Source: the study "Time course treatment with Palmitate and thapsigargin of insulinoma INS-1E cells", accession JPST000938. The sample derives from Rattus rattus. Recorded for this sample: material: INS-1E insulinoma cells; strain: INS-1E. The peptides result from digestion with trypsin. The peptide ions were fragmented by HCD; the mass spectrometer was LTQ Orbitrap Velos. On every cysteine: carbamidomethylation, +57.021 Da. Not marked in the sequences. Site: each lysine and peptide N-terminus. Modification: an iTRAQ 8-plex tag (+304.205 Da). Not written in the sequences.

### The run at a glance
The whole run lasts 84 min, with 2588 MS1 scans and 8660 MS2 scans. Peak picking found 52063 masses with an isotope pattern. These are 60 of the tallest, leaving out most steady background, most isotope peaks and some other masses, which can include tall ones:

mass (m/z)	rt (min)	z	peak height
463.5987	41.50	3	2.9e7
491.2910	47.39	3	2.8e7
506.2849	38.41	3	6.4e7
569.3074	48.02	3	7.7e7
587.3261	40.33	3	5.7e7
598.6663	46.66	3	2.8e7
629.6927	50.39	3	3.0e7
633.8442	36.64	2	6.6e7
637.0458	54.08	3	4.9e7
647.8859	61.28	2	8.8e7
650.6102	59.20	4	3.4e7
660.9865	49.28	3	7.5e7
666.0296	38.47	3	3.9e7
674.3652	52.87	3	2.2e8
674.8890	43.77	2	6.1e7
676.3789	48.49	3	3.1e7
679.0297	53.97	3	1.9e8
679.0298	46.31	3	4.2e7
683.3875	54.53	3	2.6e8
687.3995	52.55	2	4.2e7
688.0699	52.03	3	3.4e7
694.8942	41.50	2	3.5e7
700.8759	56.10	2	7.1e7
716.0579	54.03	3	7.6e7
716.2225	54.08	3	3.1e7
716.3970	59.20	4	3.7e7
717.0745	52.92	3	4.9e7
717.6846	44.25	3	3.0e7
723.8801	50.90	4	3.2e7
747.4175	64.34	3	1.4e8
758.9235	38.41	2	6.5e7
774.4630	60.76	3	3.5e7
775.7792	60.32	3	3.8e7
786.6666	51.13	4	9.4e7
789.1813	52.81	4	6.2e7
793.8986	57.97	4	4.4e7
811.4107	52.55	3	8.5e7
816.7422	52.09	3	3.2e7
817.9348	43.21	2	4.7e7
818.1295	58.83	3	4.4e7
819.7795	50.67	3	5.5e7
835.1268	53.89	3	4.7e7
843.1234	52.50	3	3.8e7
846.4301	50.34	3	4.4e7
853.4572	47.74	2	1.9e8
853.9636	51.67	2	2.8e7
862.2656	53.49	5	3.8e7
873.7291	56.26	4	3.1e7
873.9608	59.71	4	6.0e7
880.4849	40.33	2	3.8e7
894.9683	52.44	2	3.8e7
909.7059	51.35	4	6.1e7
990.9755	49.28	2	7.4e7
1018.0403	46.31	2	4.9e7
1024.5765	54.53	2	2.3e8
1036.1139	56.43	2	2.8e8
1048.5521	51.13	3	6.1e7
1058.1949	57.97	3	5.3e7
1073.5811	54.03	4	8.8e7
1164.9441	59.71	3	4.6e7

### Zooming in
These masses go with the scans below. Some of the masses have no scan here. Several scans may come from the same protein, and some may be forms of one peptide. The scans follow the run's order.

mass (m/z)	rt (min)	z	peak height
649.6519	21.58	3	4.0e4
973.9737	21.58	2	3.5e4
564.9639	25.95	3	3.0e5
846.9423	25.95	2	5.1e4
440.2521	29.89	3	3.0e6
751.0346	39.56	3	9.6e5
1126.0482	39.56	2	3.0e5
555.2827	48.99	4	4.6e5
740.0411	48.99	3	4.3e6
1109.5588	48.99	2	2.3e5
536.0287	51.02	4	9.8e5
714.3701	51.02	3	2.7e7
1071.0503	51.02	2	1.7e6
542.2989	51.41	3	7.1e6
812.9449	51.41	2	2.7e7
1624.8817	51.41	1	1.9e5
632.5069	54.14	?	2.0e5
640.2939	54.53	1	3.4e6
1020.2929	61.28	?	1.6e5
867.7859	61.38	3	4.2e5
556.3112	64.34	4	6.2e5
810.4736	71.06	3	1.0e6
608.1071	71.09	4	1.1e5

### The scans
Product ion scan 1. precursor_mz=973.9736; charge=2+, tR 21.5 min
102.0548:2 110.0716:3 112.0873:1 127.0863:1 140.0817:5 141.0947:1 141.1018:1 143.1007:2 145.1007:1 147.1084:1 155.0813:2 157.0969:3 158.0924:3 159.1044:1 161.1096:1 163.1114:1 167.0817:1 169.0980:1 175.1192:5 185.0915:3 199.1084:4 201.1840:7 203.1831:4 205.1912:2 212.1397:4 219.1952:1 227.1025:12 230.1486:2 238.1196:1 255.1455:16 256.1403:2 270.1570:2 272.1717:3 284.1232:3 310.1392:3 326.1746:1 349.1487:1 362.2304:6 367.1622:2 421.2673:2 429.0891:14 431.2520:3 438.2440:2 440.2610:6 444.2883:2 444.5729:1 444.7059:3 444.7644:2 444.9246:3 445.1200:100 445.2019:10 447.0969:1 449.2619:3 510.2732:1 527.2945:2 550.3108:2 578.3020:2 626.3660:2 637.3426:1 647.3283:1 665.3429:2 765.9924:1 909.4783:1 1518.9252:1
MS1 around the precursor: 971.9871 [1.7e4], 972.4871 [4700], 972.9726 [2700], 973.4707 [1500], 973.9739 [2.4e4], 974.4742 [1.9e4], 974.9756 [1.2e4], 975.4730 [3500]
What each peak is:
y1	175.1192
y2	272.1717
y4	440.2610
y5	527.2945
y6	626.3660
y9	909.4783
b1	362.2304
b2	449.2619
b3	578.3020
b4	665.3429
y1-NH3	158.0924
y2-NH3	255.1455
y5-NH3	510.2732
b2-H2O	431.2520
b4-H2O	647.3283
a2	421.2673
a3	550.3108
a4	637.3426
internal GPE	284.1232
internal PEV	326.1746
imm E	102.0548
imm R-NH3	112.0873
Assignment: GSESPEM[Oxidation]GPEVSPAPR
Probability correct: 0.99
From: Regulatory factor X5 (Rfx5, A0ABK0L0N8, Rattus norvegicus)

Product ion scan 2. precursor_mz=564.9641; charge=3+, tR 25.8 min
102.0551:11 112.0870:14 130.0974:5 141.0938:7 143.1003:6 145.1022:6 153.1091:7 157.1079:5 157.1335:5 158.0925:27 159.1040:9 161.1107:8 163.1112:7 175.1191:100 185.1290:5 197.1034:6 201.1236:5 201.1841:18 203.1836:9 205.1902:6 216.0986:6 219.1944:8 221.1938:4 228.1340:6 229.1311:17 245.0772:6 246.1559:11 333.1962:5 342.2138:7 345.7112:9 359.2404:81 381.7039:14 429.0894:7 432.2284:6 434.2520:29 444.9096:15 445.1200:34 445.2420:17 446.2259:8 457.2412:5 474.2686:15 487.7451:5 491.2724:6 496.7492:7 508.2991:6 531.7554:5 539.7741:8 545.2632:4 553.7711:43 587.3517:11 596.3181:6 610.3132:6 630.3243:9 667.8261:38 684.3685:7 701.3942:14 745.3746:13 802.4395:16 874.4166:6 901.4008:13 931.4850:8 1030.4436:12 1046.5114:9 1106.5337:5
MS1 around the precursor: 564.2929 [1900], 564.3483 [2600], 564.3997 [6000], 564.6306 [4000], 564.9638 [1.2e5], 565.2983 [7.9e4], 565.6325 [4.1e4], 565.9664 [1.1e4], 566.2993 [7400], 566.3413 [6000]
What each peak is:
y1	175.1191
y2	246.1559
y3	359.2404
y4	474.2686
y5	587.3517
y6	701.3942
y7	802.4395
y8	931.4850
y9	1046.5114
y11^2	630.3243
b1	434.2520
b2	491.2724
b4^2	381.7039
b5^2	446.2259
b6^2	496.7492
b7	1106.5337
b7^2	553.7711
b8^2	610.3132
b9^2	667.8261
y1-H2O	157.1079
y1-NH3	158.0925
y2-NH3	229.1311
y3-NH3	342.2138
y4-NH3	457.2412
y6-NH3	684.3685
b4-NH3	745.3746
b5-NH3	874.4166
b6-H2O^2	487.7451
b7-NH3^2	545.2632
internal LA-CO	157.1335
internal LA	185.1290
internal TN	216.0986
internal NL	228.1340
internal DE	245.0772
imm E	102.0551
imm R-NH3	112.0870
Assignment: EGRDETNLDLAR
Probability correct: 0.99
From: DNA repair endonuclease XPF (Ercc4, D3ZT95, Rattus norvegicus)

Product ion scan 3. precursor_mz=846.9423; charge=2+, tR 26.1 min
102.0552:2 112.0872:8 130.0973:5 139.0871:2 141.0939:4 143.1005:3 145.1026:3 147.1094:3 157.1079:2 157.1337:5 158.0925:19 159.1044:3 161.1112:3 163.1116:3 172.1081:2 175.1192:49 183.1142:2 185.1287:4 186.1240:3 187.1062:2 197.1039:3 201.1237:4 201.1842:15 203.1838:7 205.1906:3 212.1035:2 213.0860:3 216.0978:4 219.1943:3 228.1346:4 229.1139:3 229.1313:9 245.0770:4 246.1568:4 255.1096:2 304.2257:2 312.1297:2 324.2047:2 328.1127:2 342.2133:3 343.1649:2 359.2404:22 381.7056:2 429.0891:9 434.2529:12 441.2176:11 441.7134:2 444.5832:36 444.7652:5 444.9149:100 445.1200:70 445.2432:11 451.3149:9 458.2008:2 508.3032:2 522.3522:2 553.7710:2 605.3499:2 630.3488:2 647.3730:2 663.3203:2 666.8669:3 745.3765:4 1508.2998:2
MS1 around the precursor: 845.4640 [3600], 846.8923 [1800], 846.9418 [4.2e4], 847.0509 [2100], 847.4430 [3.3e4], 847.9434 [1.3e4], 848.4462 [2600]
Same neutral mass as scan 2, at another charge and at about the same time. Recurring here: that scan's b1, b7^2, y1, y2 and y3.
What each peak is:
y1	175.1192
y2	246.1568
y3	359.2404
b1	434.2529
b3	647.3730
b7^2	553.7710
y1-H2O	157.1079
y1-NH3	158.0925
y2-NH3	229.1313
y3-NH3	342.2133
b3-NH3	630.3488
b4-NH3	745.3765
internal NLD	343.1649
internal GRDE	458.2008
imm E	102.0552
imm R-NH3	112.0872
Assignment: EGRDETNLDLAR
Probability correct: 0.99
From: DNA repair endonuclease XPF (Ercc4, D3ZT95, Rattus norvegicus)

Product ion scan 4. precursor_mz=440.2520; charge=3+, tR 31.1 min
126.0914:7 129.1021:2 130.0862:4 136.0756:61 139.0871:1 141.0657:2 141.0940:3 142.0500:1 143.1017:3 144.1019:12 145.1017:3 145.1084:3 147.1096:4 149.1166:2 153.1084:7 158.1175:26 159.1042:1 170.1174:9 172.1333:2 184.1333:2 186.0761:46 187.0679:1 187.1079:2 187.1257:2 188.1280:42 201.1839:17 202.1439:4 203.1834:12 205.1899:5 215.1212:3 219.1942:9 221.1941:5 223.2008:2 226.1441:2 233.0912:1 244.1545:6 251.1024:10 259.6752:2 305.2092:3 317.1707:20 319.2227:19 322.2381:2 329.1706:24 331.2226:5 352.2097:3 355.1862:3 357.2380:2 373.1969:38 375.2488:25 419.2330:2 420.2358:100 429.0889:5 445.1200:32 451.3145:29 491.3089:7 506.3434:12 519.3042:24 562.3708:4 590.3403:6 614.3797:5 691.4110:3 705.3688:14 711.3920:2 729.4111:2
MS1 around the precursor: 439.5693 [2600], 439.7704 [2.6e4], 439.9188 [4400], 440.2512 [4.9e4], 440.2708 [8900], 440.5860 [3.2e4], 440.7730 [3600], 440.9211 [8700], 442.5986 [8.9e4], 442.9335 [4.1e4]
What each peak is: none
Assignment: no reliable match

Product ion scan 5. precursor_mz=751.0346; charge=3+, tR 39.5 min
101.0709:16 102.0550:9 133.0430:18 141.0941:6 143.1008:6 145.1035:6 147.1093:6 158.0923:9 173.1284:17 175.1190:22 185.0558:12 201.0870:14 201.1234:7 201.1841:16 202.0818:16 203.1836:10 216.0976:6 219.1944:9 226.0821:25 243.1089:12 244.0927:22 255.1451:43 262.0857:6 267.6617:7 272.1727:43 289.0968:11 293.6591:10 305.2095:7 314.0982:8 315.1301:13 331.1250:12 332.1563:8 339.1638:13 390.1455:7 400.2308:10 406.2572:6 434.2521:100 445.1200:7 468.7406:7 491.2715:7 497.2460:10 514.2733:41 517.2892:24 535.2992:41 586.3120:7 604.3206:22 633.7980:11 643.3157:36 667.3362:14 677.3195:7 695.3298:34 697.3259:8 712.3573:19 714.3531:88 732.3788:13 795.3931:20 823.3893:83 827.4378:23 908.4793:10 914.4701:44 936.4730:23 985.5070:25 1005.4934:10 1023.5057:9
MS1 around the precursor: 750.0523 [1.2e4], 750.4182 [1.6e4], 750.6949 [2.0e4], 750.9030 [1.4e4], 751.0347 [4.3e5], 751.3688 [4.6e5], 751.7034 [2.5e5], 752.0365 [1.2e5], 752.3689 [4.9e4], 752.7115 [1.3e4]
What each peak is:
y1	175.1190
y2	272.1727
y3	400.2308
y4	514.2733
y5	643.3157
y6	714.3531
y7	827.4378
y8	914.4701
y9	985.5070
b1	434.2521
b2	535.2992
b3	695.3298
b4	823.3893
b5	936.4730
b6	1023.5057
y1-NH3	158.0923
y2-NH3	255.1451
y4-NH3	497.2460
y6-NH3	697.3259
b2-H2O	517.2892
b3-H2O	677.3195
b6-H2O	1005.4934
a1	406.2572
a3	667.3362
a4	795.3931
a5	908.4793
internal LS-CO	173.1284
internal EA	201.0870
internal LS	201.1234
internal SN	202.0818
internal NE-CO	216.0976
internal NE-H2O	226.0821
internal NQ	243.1089
internal NE	244.0927
internal TC	262.0857
internal CQ	289.0968
internal NEA	315.1301
internal SNE	331.1250
internal TCQ	390.1455
imm Q	101.0709
imm E	102.0550
imm C(cam)	133.0430
cleaved tag	305.2095
Assignment: ETCQLSNEASIAENQPR
Probability correct: 0.99
From: POP1 homolog, ribonuclease P/MRP subunit (Pop1, D4AE75, Rattus norvegicus)

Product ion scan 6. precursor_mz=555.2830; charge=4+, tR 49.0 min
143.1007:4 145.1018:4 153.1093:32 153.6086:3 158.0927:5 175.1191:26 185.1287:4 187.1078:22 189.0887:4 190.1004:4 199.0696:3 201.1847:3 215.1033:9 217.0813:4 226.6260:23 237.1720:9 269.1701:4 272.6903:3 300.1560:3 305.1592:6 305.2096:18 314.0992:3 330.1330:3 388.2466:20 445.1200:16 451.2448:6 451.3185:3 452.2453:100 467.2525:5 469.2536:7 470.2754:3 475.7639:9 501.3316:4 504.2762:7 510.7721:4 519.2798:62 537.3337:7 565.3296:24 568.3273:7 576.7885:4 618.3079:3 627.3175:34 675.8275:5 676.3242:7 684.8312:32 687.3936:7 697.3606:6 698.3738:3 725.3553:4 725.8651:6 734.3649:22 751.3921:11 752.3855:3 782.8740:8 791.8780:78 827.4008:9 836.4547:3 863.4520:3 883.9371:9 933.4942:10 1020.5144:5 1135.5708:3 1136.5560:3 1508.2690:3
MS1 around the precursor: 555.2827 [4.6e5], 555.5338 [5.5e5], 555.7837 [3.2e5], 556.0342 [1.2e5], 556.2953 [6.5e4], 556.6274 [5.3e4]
What each peak is:
y1	175.1191
y3	469.2536
y4	568.3273
y5	697.3606
y7^2	475.7639
y8^2	519.2798
y9^2	576.7885
y10^2	627.3175
y11^2	684.8312
y12^2	734.3649
y13^2	791.8780
y14^2	827.4008
y15^2	883.9371
b1	452.2453
b2	565.3296
b4	751.3921
y1-NH3	158.0927
y2-NH3	305.1592
y3-H2O	451.2448
y6-NH3	836.4547
y7-NH3	933.4942
y7-NH3^2	467.2525
y8-NH3	1020.5144
y8-NH3^2	510.7721
y9-NH3	1135.5708
y10-H2O^2	618.3079
y11-H2O^2	675.8275
y11-NH3^2	676.3242
y12-H2O^2	725.3553
y12-NH3^2	725.8651
y13-H2O^2	782.8740
b2-CH4SO	501.3316
b4-CH4SO	687.3936
b11-H2O^2	752.3855
a2	537.3337
internal IA	185.1287
internal DV-CO	187.1078
internal DT-CO	189.0887
internal DT-H2O	199.0696
internal DV	215.1033
internal DT	217.0813
internal IAD	300.1560
internal DVD	330.1330
cleaved tag	305.2096
y5+i	698.3738
y9-NH3+i	1136.5560
Assignment: M[Oxidation]IADVDTDSPREVFFR
Probability correct: 0.99
From: Apoptosis regulator BAX (rCG_54570, A6JB36, Rattus norvegicus)

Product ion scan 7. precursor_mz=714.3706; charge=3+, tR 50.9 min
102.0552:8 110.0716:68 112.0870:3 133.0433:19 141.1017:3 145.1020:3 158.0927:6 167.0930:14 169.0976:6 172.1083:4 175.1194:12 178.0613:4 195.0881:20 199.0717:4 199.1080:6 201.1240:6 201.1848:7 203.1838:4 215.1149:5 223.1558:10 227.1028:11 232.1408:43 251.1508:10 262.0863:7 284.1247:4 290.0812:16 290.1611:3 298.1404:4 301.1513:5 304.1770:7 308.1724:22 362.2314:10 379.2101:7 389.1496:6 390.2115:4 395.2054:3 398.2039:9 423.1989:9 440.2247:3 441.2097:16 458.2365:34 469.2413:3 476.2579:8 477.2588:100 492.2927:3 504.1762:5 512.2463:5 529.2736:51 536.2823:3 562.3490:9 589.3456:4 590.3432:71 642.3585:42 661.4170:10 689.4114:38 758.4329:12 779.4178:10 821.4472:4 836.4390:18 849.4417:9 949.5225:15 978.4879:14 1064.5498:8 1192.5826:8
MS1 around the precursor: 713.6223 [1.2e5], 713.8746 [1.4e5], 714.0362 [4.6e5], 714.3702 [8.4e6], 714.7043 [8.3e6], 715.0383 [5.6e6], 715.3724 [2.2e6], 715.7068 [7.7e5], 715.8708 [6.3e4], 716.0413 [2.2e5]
What each peak is:
y1	175.1194
y2	232.1408
y4	458.2365
y5	529.2736
y6	642.3585
y7	779.4178
y7^2	390.2115
y8	836.4390
y9	949.5225
y10	1064.5498
b1	362.2314
b2	477.2588
b3	590.3432
b4	689.4114
b5	849.4417
b6	978.4879
b8	1192.5826
y1-NH3	158.0927
y2-NH3	215.1149
y4-H2O	440.2247
y4-NH3	441.2097
y5-NH3	512.2463
a3	562.3490
a4	661.4170
a5	821.4472
internal AP-CO	141.1017
internal GH-CO	167.0930
internal AP	169.0976
internal GH	195.0881
internal PE-CO	199.1080
internal HL-CO	223.1558
internal PE	227.1028
internal HL	251.1508
internal CE-CO	262.0863
internal PEG	284.1247
internal CE	290.0812
internal APE	298.1404
internal LGH	308.1724
internal GHLA	379.2101
internal VCE	389.1496
internal DLGH	423.1989
internal CEVD	504.1762
imm E	102.0552
imm H	110.0716
imm R-NH3	112.0870
imm C(cam)	133.0433
Assignment: GDLVCEVDLGHLAPEGR
Probability correct: 0.99
From: 15-oxoprostaglandin 13-reductase (Ptgr3, D4A264, Rattus norvegicus)

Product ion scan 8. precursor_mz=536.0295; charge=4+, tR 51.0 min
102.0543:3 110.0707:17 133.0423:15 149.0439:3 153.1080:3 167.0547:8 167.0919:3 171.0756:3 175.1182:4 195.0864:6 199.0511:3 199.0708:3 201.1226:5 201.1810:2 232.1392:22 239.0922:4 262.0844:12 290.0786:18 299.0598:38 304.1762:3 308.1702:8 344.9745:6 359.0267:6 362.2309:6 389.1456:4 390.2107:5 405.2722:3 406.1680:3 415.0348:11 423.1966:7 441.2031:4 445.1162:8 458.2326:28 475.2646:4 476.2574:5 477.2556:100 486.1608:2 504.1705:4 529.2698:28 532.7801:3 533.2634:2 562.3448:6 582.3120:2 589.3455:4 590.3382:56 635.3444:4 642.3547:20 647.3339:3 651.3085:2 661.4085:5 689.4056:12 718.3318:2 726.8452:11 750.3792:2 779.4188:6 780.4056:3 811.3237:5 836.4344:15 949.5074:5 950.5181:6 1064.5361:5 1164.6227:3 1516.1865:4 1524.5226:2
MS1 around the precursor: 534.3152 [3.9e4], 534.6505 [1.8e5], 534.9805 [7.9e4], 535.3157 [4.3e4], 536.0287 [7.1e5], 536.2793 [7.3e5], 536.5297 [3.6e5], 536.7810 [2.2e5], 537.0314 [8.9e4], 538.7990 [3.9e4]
Same neutral mass as scan 7, at another charge and at about the same time. Shared peaks include scan 7's y4, y5, y6, y7, y7^2, y8, y9 and y10.
What each peak is:
y1	175.1182
y2	232.1392
y4	458.2326
y5	529.2698
y6	642.3547
y7	779.4188
y7^2	390.2107
y8	836.4344
y9	949.5074
y9^2	475.2646
y10	1064.5361
y10^2	532.7801
y11^2	582.3120
y13^2	726.8452
b1	362.2309
b2	477.2556
b3	590.3382
b4	689.4056
b11^2	750.3792
y4-NH3	441.2031
y13-NH3^2	718.3318
a3	562.3448
a4	661.4085
internal GH-CO	167.0919
internal GH	195.0864
internal CE-CO	262.0844
internal CE	290.0786
internal LGH	308.1702
internal VCE	389.1456
internal DLGH	423.1966
internal CEVD	504.1705
imm E	102.0543
imm H	110.0707
imm C(cam)	133.0423
y9+i	950.5181
Assignment: GDLVCEVDLGHLAPEGR
Probability correct: 0.99
From: 15-oxoprostaglandin 13-reductase (Ptgr3, D4A264, Rattus norvegicus)

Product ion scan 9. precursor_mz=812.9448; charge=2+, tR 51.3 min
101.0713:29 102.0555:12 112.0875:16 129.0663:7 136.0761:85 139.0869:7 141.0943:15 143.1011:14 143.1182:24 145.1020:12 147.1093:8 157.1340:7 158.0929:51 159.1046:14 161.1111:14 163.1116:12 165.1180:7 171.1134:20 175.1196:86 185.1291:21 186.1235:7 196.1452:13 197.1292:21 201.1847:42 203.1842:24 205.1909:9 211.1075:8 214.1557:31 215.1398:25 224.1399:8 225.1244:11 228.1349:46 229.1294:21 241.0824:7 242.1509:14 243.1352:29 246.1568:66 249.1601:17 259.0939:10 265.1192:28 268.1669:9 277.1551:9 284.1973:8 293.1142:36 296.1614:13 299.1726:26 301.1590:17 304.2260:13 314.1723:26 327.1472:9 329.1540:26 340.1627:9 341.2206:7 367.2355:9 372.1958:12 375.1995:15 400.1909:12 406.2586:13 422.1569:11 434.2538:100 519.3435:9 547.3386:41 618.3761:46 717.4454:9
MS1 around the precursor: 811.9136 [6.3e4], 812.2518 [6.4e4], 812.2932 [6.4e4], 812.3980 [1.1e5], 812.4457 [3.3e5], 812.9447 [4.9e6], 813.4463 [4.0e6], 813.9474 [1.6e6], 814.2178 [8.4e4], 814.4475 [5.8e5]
What each peak is:
y1	175.1196
y2	246.1568
y3	375.1995
b1	434.2538
b2	547.3386
b3	618.3761
b4	717.4454
y1-NH3	158.0929
y2-NH3	229.1294
a1	406.2586
a2	519.3435
internal LAV	284.1973
internal AVQ	299.1726
internal VQI	341.2206
internal YEE	422.1569
imm Q	101.0713
imm E	102.0555
imm R-NH3	112.0875
imm Y	136.0761
Assignment: ELAVQIYEEAR
Probability correct: 0.99
From: RNA helicase (Ddx3x, D4ADE8, Rattus norvegicus)

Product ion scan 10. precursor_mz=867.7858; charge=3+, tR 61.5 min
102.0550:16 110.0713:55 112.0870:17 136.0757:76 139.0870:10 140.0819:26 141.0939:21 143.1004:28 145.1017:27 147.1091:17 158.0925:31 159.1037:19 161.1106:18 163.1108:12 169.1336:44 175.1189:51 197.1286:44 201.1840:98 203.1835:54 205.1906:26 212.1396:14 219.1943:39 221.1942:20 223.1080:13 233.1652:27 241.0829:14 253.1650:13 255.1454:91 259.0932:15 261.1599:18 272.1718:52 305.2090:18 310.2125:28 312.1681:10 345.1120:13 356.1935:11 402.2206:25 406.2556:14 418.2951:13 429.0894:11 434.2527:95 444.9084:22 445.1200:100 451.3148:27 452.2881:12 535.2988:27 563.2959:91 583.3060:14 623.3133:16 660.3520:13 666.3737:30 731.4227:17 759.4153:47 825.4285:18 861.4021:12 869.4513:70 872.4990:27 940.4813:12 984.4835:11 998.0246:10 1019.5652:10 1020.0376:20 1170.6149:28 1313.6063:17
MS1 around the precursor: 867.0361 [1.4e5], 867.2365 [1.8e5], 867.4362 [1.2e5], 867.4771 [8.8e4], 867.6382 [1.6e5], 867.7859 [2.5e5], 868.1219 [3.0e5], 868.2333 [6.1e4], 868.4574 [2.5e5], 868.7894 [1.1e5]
What each peak is:
y1	175.1189
y2	272.1718
y5	623.3133
y5^2	312.1681
y7	869.4513
y8	984.4835
y11	1313.6063
y17^2	1020.0376
b1	434.2527
b2	563.2959
b3	660.3520
b4	759.4153
b5	872.4990
b6	1019.5652
b13^2	940.4813
y1-NH3	158.0925
y2-NH3	255.1454
y3-NH3	356.1935
a1	406.2556
a2	535.2988
a4	731.4227
internal PV-CO	169.1336
internal PV	197.1286
internal LF-CO	233.1652
internal EE-H2O	241.0829
internal EE	259.0932
internal LF	261.1599
internal PVL	310.2125
imm E	102.0550
imm R-NH3	112.0870
imm Y	136.0757
cleaved tag	305.2090
Assignment: EEPVLFLRAEEDFVSYTPR
Probability correct: 0.99
From: Paladin (Pald1, D3ZCT5, Rattus norvegicus)

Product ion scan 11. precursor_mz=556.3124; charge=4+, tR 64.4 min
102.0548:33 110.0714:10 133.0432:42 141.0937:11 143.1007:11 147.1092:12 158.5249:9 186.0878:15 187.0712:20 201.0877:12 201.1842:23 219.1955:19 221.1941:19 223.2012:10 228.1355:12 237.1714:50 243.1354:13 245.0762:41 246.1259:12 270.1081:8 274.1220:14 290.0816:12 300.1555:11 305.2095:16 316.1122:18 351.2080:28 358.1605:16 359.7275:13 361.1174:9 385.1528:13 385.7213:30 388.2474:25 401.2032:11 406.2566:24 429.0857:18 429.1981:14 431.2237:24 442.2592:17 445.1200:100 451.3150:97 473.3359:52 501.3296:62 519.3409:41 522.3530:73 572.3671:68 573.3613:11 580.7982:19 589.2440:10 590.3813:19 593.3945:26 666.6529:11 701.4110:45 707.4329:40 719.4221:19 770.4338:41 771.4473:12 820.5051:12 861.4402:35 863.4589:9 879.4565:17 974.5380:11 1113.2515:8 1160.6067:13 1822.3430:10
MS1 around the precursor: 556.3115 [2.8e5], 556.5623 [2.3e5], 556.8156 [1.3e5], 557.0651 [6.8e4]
What each peak is: none
Assignment: unknown

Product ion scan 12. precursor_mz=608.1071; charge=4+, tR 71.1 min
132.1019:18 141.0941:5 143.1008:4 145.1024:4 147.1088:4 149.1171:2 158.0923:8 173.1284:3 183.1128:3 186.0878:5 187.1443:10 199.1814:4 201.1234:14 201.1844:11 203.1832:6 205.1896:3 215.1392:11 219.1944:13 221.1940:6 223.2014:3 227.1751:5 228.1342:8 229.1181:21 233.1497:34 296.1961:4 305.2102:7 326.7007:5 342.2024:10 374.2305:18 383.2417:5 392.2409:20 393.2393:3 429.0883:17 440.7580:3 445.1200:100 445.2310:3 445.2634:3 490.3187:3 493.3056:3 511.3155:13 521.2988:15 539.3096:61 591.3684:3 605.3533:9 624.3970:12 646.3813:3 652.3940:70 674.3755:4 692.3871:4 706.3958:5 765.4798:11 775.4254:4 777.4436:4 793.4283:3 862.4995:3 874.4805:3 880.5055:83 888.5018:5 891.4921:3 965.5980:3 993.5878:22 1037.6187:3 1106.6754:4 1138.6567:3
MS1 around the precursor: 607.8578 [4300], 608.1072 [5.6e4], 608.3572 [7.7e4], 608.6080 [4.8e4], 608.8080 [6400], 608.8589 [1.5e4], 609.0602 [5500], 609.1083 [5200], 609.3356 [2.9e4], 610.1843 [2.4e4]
What each peak is:
y1	132.1019
y2	233.1497
y7	1037.6187
y8	1138.6567
y9^2	605.3533
y14^4	445.2634
b1	392.2409
b2	539.3096
b3	652.3940
b4	765.4798
b5	880.5055
b6	993.5878
b7	1106.6754
y2-H2O	215.1392
b2-H2O	521.2988
b5-H2O	862.4995
a2	511.3155
a3	624.3970
a6	965.5980
internal NA-CO	158.0923
internal SL-CO	173.1284
internal SL-H2O	183.1128
internal NA	186.0878
internal LL-CO	199.1814
internal SL	201.1234
internal LL	227.1751
internal LN	228.1342
internal LD	229.1181
internal LLD	342.2024
internal TGK	591.3684
internal GKDS	692.3871
internal TGKD	706.3958
cleaved tag	305.2102
b1+i	393.2393
Assignment: SFLLDLLNATGKDSLTL
Probability correct: 0.99
From: RNA helicase (Ddx3x, D4ADE8, Rattus norvegicus)

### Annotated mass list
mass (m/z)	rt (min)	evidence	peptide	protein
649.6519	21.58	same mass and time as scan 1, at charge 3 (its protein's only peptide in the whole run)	GSESPEM[Oxidation]GPEVSPAPR	Rfx5 (rests on one peptide)
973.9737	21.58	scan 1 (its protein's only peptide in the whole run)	GSESPEM[Oxidation]GPEVSPAPR	Rfx5 (rests on one peptide)
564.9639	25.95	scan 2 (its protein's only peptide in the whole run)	EGRDETNLDLAR	Ercc4 (rests on one peptide)
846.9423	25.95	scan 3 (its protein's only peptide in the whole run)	EGRDETNLDLAR	Ercc4 (rests on one peptide)
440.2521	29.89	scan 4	unknown	-
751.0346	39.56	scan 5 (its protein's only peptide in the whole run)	ETCQLSNEASIAENQPR	Pop1 (rests on one peptide)
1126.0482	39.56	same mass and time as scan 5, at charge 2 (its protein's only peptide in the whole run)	ETCQLSNEASIAENQPR	Pop1 (rests on one peptide)
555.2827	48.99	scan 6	M[Oxidation]IADVDTDSPREVFFR	Apoptosis regulator BAX (A6JB36)
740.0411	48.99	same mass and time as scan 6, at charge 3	M[Oxidation]IADVDTDSPREVFFR	Apoptosis regulator BAX (A6JB36)
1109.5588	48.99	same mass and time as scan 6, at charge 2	M[Oxidation]IADVDTDSPREVFFR	Apoptosis regulator BAX (A6JB36)
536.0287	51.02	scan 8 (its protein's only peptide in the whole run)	GDLVCEVDLGHLAPEGR	Ptgr3 (rests on one peptide)
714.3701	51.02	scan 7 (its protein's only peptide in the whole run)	GDLVCEVDLGHLAPEGR	Ptgr3 (rests on one peptide)
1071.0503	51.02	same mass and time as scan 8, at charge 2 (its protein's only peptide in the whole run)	GDLVCEVDLGHLAPEGR	Ptgr3 (rests on one peptide)
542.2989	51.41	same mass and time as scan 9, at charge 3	ELAVQIYEEAR	Ddx3x
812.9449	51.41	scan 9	ELAVQIYEEAR	Ddx3x
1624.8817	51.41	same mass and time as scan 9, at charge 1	ELAVQIYEEAR	Ddx3x
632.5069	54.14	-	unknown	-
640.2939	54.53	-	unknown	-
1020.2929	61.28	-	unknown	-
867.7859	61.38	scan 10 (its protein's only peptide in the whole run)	EEPVLFLRAEEDFVSYTPR	Pald1 (rests on one peptide)
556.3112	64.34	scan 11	unknown	-
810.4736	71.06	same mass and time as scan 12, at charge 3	SFLLDLLNATGKDSLTL	Ddx3x
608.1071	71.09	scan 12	SFLLDLLNATGKDSLTL	Ddx3x

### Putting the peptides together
- Scans 9 and 12: 2 peptides of RNA helicase (Ddx3x, D4ADE8, Rattus norvegicus). These scans cover residues 277-287 and 429-445 of its 662 residues.